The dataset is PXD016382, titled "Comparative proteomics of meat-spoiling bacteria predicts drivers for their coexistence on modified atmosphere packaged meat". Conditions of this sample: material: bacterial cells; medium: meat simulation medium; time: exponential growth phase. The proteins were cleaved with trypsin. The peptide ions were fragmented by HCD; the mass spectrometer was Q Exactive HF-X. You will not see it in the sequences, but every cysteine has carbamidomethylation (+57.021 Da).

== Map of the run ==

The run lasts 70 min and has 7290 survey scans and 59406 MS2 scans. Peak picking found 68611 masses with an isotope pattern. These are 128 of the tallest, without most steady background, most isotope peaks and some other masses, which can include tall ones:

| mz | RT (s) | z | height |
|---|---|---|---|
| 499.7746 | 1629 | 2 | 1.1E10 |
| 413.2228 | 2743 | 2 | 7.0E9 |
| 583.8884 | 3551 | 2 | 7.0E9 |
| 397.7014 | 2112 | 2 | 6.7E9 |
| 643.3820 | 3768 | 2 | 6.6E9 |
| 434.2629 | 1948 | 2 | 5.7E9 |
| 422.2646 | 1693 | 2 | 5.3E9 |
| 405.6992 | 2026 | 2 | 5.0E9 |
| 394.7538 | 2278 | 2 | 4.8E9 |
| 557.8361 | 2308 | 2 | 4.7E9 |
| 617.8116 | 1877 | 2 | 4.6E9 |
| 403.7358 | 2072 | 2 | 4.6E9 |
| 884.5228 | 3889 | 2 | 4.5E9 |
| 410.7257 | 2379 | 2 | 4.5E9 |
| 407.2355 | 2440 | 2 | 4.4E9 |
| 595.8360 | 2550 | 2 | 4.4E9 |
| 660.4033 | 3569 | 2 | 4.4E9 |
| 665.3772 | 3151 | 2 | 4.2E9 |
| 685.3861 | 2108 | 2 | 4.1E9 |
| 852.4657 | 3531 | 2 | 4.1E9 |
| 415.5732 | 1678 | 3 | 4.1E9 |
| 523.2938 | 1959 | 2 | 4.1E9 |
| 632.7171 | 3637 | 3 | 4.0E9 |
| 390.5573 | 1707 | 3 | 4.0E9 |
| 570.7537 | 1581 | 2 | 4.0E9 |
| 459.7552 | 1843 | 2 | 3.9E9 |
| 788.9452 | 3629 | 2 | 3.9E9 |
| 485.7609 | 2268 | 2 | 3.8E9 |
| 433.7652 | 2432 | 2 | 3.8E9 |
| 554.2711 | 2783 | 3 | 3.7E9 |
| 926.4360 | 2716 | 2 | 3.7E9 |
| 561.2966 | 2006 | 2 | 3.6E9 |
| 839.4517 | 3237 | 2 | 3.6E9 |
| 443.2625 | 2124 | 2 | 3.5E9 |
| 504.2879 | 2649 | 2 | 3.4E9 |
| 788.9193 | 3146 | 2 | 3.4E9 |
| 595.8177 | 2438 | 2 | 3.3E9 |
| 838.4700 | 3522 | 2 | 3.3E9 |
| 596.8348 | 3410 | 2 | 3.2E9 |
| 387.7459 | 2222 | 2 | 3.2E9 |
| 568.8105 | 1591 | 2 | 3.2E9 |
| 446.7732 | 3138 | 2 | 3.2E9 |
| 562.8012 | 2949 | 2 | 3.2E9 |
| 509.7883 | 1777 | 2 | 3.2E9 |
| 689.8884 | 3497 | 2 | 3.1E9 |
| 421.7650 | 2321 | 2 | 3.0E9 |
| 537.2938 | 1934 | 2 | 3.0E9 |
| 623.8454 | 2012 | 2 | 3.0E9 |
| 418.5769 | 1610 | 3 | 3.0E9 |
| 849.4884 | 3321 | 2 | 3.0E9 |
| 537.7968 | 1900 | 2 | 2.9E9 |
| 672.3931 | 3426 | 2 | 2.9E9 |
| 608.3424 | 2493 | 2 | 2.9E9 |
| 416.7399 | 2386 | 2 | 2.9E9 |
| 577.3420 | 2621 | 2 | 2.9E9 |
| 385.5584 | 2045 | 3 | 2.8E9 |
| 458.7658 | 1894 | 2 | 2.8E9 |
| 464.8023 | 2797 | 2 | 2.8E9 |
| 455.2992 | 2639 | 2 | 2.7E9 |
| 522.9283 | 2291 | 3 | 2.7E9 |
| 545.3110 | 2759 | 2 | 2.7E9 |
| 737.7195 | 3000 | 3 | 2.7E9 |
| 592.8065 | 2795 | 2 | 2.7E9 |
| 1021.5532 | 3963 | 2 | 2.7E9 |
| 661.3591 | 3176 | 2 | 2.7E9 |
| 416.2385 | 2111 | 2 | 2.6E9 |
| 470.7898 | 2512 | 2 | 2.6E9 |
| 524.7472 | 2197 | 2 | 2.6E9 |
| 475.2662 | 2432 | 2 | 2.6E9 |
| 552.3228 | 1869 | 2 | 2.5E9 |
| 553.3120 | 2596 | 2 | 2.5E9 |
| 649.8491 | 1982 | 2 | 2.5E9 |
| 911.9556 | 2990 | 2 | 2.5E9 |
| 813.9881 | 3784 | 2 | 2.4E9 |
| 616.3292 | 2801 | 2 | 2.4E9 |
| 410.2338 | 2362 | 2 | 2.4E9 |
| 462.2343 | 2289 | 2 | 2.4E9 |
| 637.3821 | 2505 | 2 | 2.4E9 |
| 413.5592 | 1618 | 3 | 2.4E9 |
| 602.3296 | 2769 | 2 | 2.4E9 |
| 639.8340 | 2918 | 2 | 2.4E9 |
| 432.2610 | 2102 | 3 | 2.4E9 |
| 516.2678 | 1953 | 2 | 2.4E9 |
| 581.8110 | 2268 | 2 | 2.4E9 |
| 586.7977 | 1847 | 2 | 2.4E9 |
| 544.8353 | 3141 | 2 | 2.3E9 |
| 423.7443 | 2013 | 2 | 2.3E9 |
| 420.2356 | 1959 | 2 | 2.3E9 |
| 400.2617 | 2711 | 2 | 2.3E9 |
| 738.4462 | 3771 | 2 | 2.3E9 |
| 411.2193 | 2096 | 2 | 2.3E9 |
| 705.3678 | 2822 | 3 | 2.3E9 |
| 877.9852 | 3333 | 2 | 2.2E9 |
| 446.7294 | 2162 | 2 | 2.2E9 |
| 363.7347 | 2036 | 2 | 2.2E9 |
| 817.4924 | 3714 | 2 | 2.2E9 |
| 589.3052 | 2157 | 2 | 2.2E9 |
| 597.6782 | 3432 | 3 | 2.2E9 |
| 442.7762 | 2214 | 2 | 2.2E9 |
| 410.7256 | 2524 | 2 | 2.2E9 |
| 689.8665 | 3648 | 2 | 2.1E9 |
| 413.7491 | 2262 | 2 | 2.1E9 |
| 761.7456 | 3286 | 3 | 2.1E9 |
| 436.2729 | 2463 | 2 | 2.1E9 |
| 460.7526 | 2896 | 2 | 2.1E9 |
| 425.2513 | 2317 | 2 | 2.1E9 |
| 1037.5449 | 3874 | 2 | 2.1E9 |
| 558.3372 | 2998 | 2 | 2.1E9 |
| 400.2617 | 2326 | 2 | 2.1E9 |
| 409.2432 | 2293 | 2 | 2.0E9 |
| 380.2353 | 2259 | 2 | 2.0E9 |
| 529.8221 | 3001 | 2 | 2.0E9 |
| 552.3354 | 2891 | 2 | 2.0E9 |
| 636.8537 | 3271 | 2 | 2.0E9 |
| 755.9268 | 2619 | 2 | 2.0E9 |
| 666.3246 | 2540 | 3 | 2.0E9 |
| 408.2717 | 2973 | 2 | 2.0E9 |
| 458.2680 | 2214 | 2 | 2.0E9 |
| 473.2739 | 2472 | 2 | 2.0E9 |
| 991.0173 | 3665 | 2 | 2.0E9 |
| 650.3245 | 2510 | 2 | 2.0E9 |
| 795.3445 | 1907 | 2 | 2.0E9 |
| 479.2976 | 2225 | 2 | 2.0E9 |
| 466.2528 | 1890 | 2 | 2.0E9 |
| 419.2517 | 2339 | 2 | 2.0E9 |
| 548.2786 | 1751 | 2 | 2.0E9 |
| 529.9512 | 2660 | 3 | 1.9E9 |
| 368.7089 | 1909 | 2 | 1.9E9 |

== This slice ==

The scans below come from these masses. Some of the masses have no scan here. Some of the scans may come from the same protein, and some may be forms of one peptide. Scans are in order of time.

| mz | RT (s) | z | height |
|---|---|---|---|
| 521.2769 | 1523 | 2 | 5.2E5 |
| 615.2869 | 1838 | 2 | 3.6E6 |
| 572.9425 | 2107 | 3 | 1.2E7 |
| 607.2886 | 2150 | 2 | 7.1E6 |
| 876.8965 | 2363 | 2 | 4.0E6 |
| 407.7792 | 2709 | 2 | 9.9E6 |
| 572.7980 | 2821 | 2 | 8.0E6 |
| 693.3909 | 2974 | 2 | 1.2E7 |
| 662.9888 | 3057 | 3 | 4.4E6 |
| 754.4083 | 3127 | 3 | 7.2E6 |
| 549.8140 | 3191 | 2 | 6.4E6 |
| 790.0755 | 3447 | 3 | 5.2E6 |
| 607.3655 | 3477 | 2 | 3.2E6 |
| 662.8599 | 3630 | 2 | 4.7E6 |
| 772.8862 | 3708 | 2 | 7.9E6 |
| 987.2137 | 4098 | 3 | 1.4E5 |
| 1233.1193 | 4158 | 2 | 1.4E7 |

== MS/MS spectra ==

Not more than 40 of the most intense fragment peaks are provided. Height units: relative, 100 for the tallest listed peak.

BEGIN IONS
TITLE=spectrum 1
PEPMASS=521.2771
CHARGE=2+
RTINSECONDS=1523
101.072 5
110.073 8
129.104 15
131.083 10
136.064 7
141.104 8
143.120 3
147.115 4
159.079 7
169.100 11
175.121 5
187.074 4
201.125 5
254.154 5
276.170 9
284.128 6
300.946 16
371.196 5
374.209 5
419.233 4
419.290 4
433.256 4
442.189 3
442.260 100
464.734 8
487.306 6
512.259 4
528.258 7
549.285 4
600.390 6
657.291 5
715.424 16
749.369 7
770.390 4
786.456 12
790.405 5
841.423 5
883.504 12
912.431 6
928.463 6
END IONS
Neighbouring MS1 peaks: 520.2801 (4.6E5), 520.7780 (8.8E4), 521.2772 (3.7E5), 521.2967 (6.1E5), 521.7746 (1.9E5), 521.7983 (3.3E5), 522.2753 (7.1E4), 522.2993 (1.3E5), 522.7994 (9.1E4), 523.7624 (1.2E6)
Ranking:
#1 ISAIEHDTR | almost certain, 99%
Marked peaks:
| m/z | ion |
|---|---|
| 175.121 | y1 |
| 276.170 | y2 |
| 528.258 | y4 |
| 770.390 | y6 |
| 841.423 | y7 |
| 928.463 | y8 |
| 464.734 | y8++ |
| 201.125 | b2 |
| 254.154 | b3-H2O |
| 110.073 | Imm-H |

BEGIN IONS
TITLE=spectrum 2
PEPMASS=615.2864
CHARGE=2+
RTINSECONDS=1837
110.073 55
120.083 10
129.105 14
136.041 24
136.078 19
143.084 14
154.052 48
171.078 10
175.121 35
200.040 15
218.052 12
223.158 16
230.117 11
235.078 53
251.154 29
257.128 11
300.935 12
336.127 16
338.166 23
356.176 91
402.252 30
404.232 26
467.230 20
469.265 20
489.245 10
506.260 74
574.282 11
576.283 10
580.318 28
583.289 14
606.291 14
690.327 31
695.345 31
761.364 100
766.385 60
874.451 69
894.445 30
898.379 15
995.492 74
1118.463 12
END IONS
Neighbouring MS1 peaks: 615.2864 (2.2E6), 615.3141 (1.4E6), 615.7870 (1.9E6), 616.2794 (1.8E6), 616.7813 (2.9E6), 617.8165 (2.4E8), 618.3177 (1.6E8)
Ranking:
#1 SM[+15.9949]TQADIYER | almost certain, 99%
Marked peaks:
| m/z | ion |
|---|---|
| 175.121 | y1 |
| 467.230 | y3 |
| 580.318 | y4 |
| 695.345 | y5 |
| 766.385 | y6 |
| 894.445 | y7 |
| 995.492 | y8 |
| 235.078 | b2 |
| 336.127 | b3 |
| 489.245 | y8-H2O++ |
| 171.078 | b2-CH4SO |
| 583.289 | p-CH4SO++ |
| 136.078 | Imm-Y |

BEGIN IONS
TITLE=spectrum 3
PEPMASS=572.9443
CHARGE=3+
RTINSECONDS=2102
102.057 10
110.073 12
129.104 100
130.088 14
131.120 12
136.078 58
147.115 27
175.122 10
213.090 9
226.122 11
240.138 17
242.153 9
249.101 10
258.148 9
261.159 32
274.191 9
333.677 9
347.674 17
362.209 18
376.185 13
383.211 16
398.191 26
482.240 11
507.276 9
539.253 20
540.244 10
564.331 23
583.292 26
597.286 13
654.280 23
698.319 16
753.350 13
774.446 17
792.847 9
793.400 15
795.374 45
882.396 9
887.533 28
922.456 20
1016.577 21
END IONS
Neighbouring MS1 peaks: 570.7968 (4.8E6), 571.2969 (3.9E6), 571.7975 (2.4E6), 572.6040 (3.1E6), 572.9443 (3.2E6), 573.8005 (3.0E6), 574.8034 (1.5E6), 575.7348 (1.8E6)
Ranking:
#1 YNRYPVEPDTSGYR | almost certain, 99%
Marked peaks:
| m/z | ion |
|---|---|
| 175.122 | y1 |
| 482.240 | y4 |
| 583.292 | y5 |
| 698.319 | y6 |
| 795.374 | y7 |
| 398.191 | y7++ |
| 597.286 | b4 |
| 347.674 | b5++ |
| 922.456 | b7 |
| 102.057 | Imm-E |
| 136.078 | Imm-Y |
Probable co-eluting peptide: IQQHYYEVDYDNK, 3+, precursor 572.27. Ions: y1 147.115, b2 242.153, y2 261.159, y3 376.185, b4 507.276, y4 539.253, y5 654.280, y6 753.350, y7 882.396

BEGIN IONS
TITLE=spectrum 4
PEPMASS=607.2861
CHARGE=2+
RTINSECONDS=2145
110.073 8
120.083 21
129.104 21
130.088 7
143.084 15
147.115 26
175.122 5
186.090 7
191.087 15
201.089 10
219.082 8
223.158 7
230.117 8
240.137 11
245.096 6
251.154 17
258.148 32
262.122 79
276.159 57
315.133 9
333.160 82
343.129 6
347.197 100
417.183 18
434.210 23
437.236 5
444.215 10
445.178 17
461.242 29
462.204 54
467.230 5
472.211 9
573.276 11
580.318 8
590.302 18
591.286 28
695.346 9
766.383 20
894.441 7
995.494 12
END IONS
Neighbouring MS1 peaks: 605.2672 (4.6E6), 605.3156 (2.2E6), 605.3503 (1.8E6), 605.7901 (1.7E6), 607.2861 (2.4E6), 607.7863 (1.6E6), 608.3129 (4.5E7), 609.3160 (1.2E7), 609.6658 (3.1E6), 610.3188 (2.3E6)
Against scan 2, this peptide measures about 16.00 Da lighter. The peaks in common include scan 2's y1, y3, y4, y5, y6, y7 and y8. Shifted by that mass: scan 2's b2 to 219.082.
Ranking:
#1 SMTQADIYER | highly likely, 90%
Marked peaks:
| m/z | ion |
|---|---|
| 175.122 | y1 |
| 467.230 | y3 |
| 580.318 | y4 |
| 695.346 | y5 |
| 766.383 | y6 |
| 894.441 | y7 |
| 995.494 | y8 |
| 219.082 | b2 |
| 191.087 | a2 |

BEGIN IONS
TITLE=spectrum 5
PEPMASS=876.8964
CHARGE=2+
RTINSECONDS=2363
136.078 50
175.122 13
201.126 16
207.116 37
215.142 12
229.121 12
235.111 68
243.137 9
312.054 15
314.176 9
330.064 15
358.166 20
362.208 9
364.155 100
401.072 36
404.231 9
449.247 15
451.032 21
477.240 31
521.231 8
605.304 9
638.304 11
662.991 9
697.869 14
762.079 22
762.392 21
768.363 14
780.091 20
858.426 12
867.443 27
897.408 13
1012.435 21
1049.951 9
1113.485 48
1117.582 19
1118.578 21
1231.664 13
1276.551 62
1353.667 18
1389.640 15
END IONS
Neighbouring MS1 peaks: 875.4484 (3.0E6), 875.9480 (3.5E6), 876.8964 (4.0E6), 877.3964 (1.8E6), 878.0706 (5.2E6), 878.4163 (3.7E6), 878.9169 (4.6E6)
Ranking:
#1 YAEIYTDEYQDTNK | almost certain, 99%
Marked peaks:
| m/z | ion |
|---|---|
| 362.208 | y3 |
| 768.363 | y6 |
| 897.408 | y7 |
| 1012.435 | y8 |
| 1113.485 | y9 |
| 1389.640 | y11 |
| 235.111 | b2 |
| 364.155 | b3 |
| 477.240 | b4 |
| 1276.551 | b10 |
| 207.116 | a2 |
| 449.247 | a4 |
| 215.142 | EI-CO internal |
| 243.137 | EI internal |
| 314.176 | AEI internal |
| 136.078 | Imm-Y |

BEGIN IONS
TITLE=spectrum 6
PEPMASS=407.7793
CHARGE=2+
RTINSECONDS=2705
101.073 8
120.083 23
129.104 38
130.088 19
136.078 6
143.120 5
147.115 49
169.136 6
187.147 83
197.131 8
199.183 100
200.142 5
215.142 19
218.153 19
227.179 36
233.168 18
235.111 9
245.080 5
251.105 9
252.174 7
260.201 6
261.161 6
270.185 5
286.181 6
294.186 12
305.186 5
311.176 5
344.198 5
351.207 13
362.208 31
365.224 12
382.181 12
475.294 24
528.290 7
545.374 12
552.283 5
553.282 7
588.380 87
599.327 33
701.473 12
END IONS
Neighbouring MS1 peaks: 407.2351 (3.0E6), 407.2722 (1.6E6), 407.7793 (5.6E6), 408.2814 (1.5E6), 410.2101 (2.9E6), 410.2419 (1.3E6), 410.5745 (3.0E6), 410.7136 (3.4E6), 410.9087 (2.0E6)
Ranking:
#1 LILIGSAK | highly likely, 95%
Marked peaks:
| m/z | ion |
|---|---|
| 147.115 | y1 |
| 218.153 | y2 |
| 305.186 | y3 |
| 362.208 | y4 |
| 475.294 | y5 |
| 588.380 | y6 |
| 227.179 | b2 |
| 129.104 | y1-H2O |
| 130.088 | y1-NH3 |
| 200.142 | y2-H2O |
| 344.198 | y4-H2O |
| 286.181 | y6-NH3++ |
| 199.183 | a2 |

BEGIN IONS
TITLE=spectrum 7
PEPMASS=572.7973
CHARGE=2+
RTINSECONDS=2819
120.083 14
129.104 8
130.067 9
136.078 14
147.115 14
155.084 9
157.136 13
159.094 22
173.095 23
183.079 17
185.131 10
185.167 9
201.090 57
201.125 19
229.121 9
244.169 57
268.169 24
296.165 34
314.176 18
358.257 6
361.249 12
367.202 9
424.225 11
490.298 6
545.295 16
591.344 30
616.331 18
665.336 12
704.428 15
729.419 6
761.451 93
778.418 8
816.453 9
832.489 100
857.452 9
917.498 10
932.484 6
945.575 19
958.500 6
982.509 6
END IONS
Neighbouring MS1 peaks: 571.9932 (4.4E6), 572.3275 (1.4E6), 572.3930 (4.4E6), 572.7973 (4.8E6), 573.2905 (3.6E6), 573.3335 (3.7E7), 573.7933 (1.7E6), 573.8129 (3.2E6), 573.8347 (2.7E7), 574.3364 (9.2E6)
Ranking:
#1 WTTYTTLMK | highly likely, 90%
Marked peaks:
| m/z | ion |
|---|---|
| 147.115 | y1 |
| 857.452 | y7 |
| 958.500 | y8 |
| 136.078 | Imm-Y |
| 159.094 | Imm-W |

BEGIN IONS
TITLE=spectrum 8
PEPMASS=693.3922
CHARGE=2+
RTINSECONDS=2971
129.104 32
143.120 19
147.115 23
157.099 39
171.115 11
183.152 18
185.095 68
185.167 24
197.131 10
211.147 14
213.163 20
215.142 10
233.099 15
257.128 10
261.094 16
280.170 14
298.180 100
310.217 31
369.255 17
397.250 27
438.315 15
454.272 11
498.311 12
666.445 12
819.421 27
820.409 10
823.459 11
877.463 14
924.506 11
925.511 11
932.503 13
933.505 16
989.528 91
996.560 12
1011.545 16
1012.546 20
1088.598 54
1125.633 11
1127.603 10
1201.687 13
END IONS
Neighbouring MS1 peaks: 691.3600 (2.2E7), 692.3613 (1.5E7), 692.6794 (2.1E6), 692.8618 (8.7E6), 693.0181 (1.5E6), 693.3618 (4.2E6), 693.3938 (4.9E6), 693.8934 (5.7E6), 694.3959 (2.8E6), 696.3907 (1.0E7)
Ranking:
#1 SPIVGLTEEELAK | almost certain, 99%
Marked peaks:
| m/z | ion |
|---|---|
| 147.115 | y1 |
| 819.421 | y7 |
| 932.503 | y8 |
| 989.528 | y9 |
| 1088.598 | y10 |
| 1201.687 | y11 |
| 185.095 | b2 |
| 298.180 | b3 |
| 397.250 | b4 |
| 454.272 | b5 |
| 129.104 | y1-H2O |
| 280.170 | b3-H2O |
| 157.099 | a2 |
| 369.255 | a4 |
| 143.120 | GL-CO internal |
| 171.115 | GL internal |
| 183.152 | PI-CO internal |
| 185.167 | IV-CO internal |
| 197.131 | LT-H2O internal |
| 211.147 | PI internal |
| 213.163 | IV internal |
| 215.142 | LT internal |
| 310.217 | PIV internal |

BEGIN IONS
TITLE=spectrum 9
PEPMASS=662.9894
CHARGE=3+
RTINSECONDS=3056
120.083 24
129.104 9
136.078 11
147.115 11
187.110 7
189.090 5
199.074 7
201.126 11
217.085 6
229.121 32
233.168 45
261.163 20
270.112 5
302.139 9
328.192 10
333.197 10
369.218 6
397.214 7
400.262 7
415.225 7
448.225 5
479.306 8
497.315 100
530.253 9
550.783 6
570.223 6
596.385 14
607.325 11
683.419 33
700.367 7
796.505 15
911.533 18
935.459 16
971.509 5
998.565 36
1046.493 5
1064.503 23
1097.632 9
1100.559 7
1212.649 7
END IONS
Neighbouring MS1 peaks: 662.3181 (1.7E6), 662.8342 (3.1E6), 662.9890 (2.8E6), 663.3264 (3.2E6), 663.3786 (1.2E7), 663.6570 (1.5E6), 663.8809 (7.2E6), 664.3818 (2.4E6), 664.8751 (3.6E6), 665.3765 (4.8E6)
Ranking:
#1 ESAGNEWLEATHSMSPLK | highly likely, 90%
Marked peaks:
| m/z | ion |
|---|---|
| 147.115 | y1 |
| 971.509 | y9 |
| 1100.559 | y10 |
| 550.783 | y10++ |
| 607.325 | y11++ |
| 700.367 | y12++ |
| 217.085 | b2 |
| 129.104 | y1-H2O |
| 199.074 | b2-H2O |
| 270.112 | b3-H2O |
| 570.223 | b6-H2O |
| 189.090 | a2 |
Probable co-eluting peptide: LDVSDLSVPPGVK, 2+, precursor 663.38. Ions: b2 229.121, b3 328.192, y4 400.262, b4 415.225, y5 497.315, b5 530.253, y6 596.385, y7 683.419, y8 796.505, y9 911.533, y10 998.565, y11 1097.632

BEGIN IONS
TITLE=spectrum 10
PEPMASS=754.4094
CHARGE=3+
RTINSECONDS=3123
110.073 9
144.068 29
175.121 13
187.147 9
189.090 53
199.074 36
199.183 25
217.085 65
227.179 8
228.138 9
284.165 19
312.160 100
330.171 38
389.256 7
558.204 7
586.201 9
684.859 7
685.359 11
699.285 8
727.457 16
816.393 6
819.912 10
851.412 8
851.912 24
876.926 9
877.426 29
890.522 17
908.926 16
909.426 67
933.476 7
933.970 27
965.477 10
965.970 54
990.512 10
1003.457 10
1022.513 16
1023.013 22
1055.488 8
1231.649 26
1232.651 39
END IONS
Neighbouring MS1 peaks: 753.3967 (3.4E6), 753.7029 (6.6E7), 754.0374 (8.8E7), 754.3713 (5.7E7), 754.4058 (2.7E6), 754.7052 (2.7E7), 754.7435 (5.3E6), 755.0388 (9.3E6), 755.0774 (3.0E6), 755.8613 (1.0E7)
Ranking:
#1 VQETLLYLVAKPEGTSEGGNR | about even, 60%
#2 anything else | about even, 40%
Marked peaks:
| m/z | ion |
|---|---|
| 175.121 | y1 |
| 1003.457 | y10 |
| 228.138 | b2 |

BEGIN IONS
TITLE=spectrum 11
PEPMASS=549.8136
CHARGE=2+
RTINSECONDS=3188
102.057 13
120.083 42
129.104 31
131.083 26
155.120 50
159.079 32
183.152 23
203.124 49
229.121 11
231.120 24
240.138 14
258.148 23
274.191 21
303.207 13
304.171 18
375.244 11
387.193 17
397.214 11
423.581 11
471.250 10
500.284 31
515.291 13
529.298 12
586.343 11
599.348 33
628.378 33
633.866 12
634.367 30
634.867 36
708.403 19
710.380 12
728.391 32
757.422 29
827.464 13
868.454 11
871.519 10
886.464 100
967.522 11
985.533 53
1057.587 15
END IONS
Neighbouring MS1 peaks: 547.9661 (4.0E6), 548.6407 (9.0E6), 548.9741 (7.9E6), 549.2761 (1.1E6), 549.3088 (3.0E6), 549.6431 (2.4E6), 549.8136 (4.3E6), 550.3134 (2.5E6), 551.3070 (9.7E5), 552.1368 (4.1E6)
Ranking:
#1 GISLEVIDPR | about even, 40%
#2 GLSLEVIDPR | about even, 40%
#3 anything else | less likely, 20%
Marked peaks, assuming the first:
| m/z | ion |
|---|---|
| 387.193 | y3 |
| 500.284 | y4 |
| 728.391 | y6 |
| 258.148 | b3 |
| 599.348 | b6 |
| 827.464 | b8 |
| 710.380 | y6-H2O |
| 240.138 | b3-H2O |
| 102.057 | Imm-E |

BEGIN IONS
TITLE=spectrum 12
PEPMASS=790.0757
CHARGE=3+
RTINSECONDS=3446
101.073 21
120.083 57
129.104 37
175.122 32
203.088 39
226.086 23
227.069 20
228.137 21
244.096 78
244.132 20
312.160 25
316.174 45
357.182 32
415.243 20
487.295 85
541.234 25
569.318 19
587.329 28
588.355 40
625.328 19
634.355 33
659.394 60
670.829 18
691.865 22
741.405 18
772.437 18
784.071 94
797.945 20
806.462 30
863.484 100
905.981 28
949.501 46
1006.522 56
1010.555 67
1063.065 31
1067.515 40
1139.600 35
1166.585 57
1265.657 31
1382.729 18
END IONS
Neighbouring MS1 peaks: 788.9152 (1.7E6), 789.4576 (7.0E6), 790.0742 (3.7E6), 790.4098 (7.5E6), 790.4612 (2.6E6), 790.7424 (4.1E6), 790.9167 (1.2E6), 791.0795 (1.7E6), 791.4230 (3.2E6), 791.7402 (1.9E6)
Ranking:
#1 QDINSSELVDKEFGFASNLVR | almost certain, 99%
Marked peaks:
| m/z | ion |
|---|---|
| 175.122 | y1 |
| 588.355 | y5 |
| 659.394 | y6 |
| 806.462 | y7 |
| 863.484 | y8 |
| 1010.555 | y9 |
| 1139.600 | y10 |
| 634.355 | y11++ |
| 1382.729 | y12 |
| 691.865 | y12++ |
| 741.405 | y13++ |
| 797.945 | y14++ |
| 905.981 | y16++ |
| 949.501 | y17++ |
| 1006.522 | y18++ |
| 1063.065 | y19++ |
| 244.096 | b2 |
| 357.182 | b3 |
| 226.086 | b2-H2O |
| 227.069 | b2-NH3 |
| 541.234 | b5-NH3 |
| 670.829 | b12-H2O++ |
| 101.073 | a1 |
| 784.071 | p-H2O+++ |
| 228.137 | IN internal |
| 244.132 | DK internal |
| 120.083 | Imm-F |
Probable co-eluting peptide: MAIVVDDIIDTGYR, 2+, precursor 790.92. Ions: b2 203.088, b3 316.174, b4 415.243, y9 1067.515, y10 1166.585, y11 1265.657

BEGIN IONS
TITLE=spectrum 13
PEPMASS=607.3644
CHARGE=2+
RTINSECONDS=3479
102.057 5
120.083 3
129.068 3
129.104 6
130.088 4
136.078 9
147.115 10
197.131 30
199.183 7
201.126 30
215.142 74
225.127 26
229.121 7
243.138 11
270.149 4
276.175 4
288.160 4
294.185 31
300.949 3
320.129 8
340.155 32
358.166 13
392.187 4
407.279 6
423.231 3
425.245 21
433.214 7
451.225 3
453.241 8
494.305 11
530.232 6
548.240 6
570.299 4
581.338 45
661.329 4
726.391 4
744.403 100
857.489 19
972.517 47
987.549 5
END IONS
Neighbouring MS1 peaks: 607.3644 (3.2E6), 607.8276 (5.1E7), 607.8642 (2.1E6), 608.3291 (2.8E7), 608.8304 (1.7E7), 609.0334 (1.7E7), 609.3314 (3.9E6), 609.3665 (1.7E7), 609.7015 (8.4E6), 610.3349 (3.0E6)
Ranking:
#1 LLDEIEGALLK | about even, 60%
#2 anything else | about even, 40%
Marked peaks:
| m/z | ion |
|---|---|
| 147.115 | y1 |
| 987.549 | y9 |
| 130.088 | y1-NH3 |
| 453.241 | b4-H2O |
| 199.183 | a2 |

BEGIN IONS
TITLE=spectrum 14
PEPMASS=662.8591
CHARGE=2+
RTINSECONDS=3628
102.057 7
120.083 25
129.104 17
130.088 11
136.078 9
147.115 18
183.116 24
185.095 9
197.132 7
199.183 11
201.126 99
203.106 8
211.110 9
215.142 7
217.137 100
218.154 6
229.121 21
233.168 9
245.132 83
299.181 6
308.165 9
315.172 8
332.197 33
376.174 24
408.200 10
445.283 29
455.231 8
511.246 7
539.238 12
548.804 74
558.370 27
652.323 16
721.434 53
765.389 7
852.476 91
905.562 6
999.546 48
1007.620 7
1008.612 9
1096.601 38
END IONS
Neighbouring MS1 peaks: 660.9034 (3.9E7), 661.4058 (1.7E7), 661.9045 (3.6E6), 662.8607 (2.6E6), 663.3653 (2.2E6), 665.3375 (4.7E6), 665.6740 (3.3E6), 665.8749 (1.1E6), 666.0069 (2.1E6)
Ranking:
#1 EVPFMYLINAK | almost certain, 99%
Marked peaks:
| m/z | ion |
|---|---|
| 147.115 | y1 |
| 218.154 | y2 |
| 332.197 | y3 |
| 445.283 | y4 |
| 558.370 | y5 |
| 721.434 | y6 |
| 852.476 | y7 |
| 999.546 | y8 |
| 1096.601 | y9 |
| 548.804 | y9++ |
| 229.121 | b2 |
| 129.104 | y1-H2O |
| 130.088 | y1-NH3 |
| 315.172 | y3-NH3 |
| 211.110 | b2-H2O |
| 308.165 | b3-H2O |
| 455.231 | b4-H2O |
| 102.057 | a1 |
| 201.126 | a2 |
| 197.132 | VP internal |
| 217.137 | PF-CO internal |
| 245.132 | PF internal |
| 376.174 | PFM internal |
| 408.200 | MYL internal |
| 539.238 | PFMY internal |
| 652.323 | PFMYL internal |
| 120.083 | Imm-F |
| 136.078 | Imm-Y |

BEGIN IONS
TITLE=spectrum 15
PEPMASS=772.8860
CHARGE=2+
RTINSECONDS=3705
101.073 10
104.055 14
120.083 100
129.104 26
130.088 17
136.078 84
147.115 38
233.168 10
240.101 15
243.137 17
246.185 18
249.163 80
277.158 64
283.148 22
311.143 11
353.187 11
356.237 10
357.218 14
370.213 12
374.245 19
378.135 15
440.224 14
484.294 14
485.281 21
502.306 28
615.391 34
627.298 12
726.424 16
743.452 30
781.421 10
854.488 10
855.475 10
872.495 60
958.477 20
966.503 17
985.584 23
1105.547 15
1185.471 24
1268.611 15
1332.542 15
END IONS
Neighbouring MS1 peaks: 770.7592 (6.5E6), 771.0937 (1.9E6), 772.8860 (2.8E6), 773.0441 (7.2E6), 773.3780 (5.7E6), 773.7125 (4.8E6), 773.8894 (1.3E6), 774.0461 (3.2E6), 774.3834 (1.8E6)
Ranking:
#1 YLYFFDGGHIAEL | more likely than not, 75%
#2 anything else | less likely, 25%
Marked peaks:
| m/z | ion |
|---|---|
| 958.477 | y9 |
| 1105.547 | y10 |
| 1268.611 | y11 |
| 277.158 | b2 |
| 440.224 | b3 |
| 243.137 | y2-H2O |
| 249.163 | a2 |
| 283.148 | YF-CO internal |
| 311.143 | YF internal |
| 120.083 | Imm-F |
| 136.078 | Imm-Y |
Probable co-eluting peptide: MKDNSMTFDDFLEQLQQVK, 3+, precursor 773.04. Ions: y1 147.115, y2 246.185, y3 374.245, y4 502.306, y5 615.391, y6 743.452, y7 872.495, y8 985.584, b10 1185.471, b11 1332.542

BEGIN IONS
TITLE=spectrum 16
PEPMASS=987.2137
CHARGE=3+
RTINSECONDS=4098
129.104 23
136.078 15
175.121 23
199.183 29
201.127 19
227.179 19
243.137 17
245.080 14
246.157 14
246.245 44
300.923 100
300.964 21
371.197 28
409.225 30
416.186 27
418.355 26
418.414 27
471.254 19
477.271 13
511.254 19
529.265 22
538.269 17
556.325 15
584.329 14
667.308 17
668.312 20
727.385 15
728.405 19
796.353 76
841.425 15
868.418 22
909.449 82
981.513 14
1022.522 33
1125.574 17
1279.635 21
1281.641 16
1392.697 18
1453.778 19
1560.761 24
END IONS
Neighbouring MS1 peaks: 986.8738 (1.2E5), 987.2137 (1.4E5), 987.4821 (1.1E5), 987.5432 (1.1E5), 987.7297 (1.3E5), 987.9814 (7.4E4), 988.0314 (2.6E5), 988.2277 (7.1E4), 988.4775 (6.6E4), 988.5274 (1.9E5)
Ranking:
#1 LLDEIEGALLKEEIIEQLLEEEYAR selected as M+1 | highly likely, 90%
Marked peaks:
| m/z | ion |
|---|---|
| 175.121 | y1 |
| 246.157 | y2 |
| 409.225 | y3 |
| 538.269 | y4 |
| 667.308 | y5 |
| 796.353 | y6 |
| 909.449 | y7 |
| 1022.522 | y8 |
| 1279.635 | y10 |
| 1392.697 | y11 |
| 227.179 | b2 |
| 471.254 | b4 |
| 584.329 | b5 |
| 841.425 | b8 |
| 1453.778 | b13 |
| 727.385 | b13++ |
| 199.183 | a2 |
| 243.137 | EI internal |
| 245.080 | DE internal |
| 371.197 | IEQ internal |
| 136.078 | Imm-Y |
| 668.312 | y5 isotope |

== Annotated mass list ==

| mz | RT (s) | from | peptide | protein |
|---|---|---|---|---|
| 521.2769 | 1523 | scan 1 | ISAIEHDTR | Uncharacterized protein (A0A1D2LQG5) |
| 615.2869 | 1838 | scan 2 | SM[+15.9949]TQADIYER | addA |
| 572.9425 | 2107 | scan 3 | YNRYPVEPDTSGYR | addA |
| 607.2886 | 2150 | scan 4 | SMTQADIYER | addA |
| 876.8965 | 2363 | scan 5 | YAEIYTDEYQDTNK | addA |
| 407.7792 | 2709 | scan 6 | LILIGSAK | addA |
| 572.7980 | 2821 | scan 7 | WTTYTTLMK | addA |
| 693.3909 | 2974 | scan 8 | SPIVGLTEEELAK | addA |
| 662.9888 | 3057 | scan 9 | ESAGNEWLEATHSMSPLK | addA |
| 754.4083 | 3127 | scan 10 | VQETLLYLVAKPEGTSEGGNR (uncertain) | addA, if the peptide is right |
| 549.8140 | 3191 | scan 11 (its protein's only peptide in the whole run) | GISLEVIDPR (I or L uncertain) | Alpha-ketoacid dehydrogenase subunit beta (A0AAW8RAJ5) (rests on one peptide) |
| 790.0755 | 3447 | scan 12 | QDINSSELVDKEFGFASNLVR | addA |
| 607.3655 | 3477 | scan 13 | LLDEIEGALLK (uncertain) | addA, if the peptide is right |
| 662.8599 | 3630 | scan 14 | EVPFMYLINAK | addA |
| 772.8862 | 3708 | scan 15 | YLYFFDGGHIAEL (uncertain) | addA, if the peptide is right |
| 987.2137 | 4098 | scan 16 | LLDEIEGALLKEEIIEQLLEEEYAR selected as M+1 | addA |
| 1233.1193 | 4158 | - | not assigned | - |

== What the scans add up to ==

- Scans 2, 3, 4, 5, 6, 7, 8, 9, 12, 14 and 16: 10 peptides of ATP-dependent helicase/nuclease subunit A (addA, A0A291KE63). These scans cover residues 147-171, 420-433, 479-492, 615-624, 672-684, 837-857, 899-906, 974-982, 988-1005 and 1146-1156 of its 1243 residues. Scans 10, 13 and 15 may belong here too.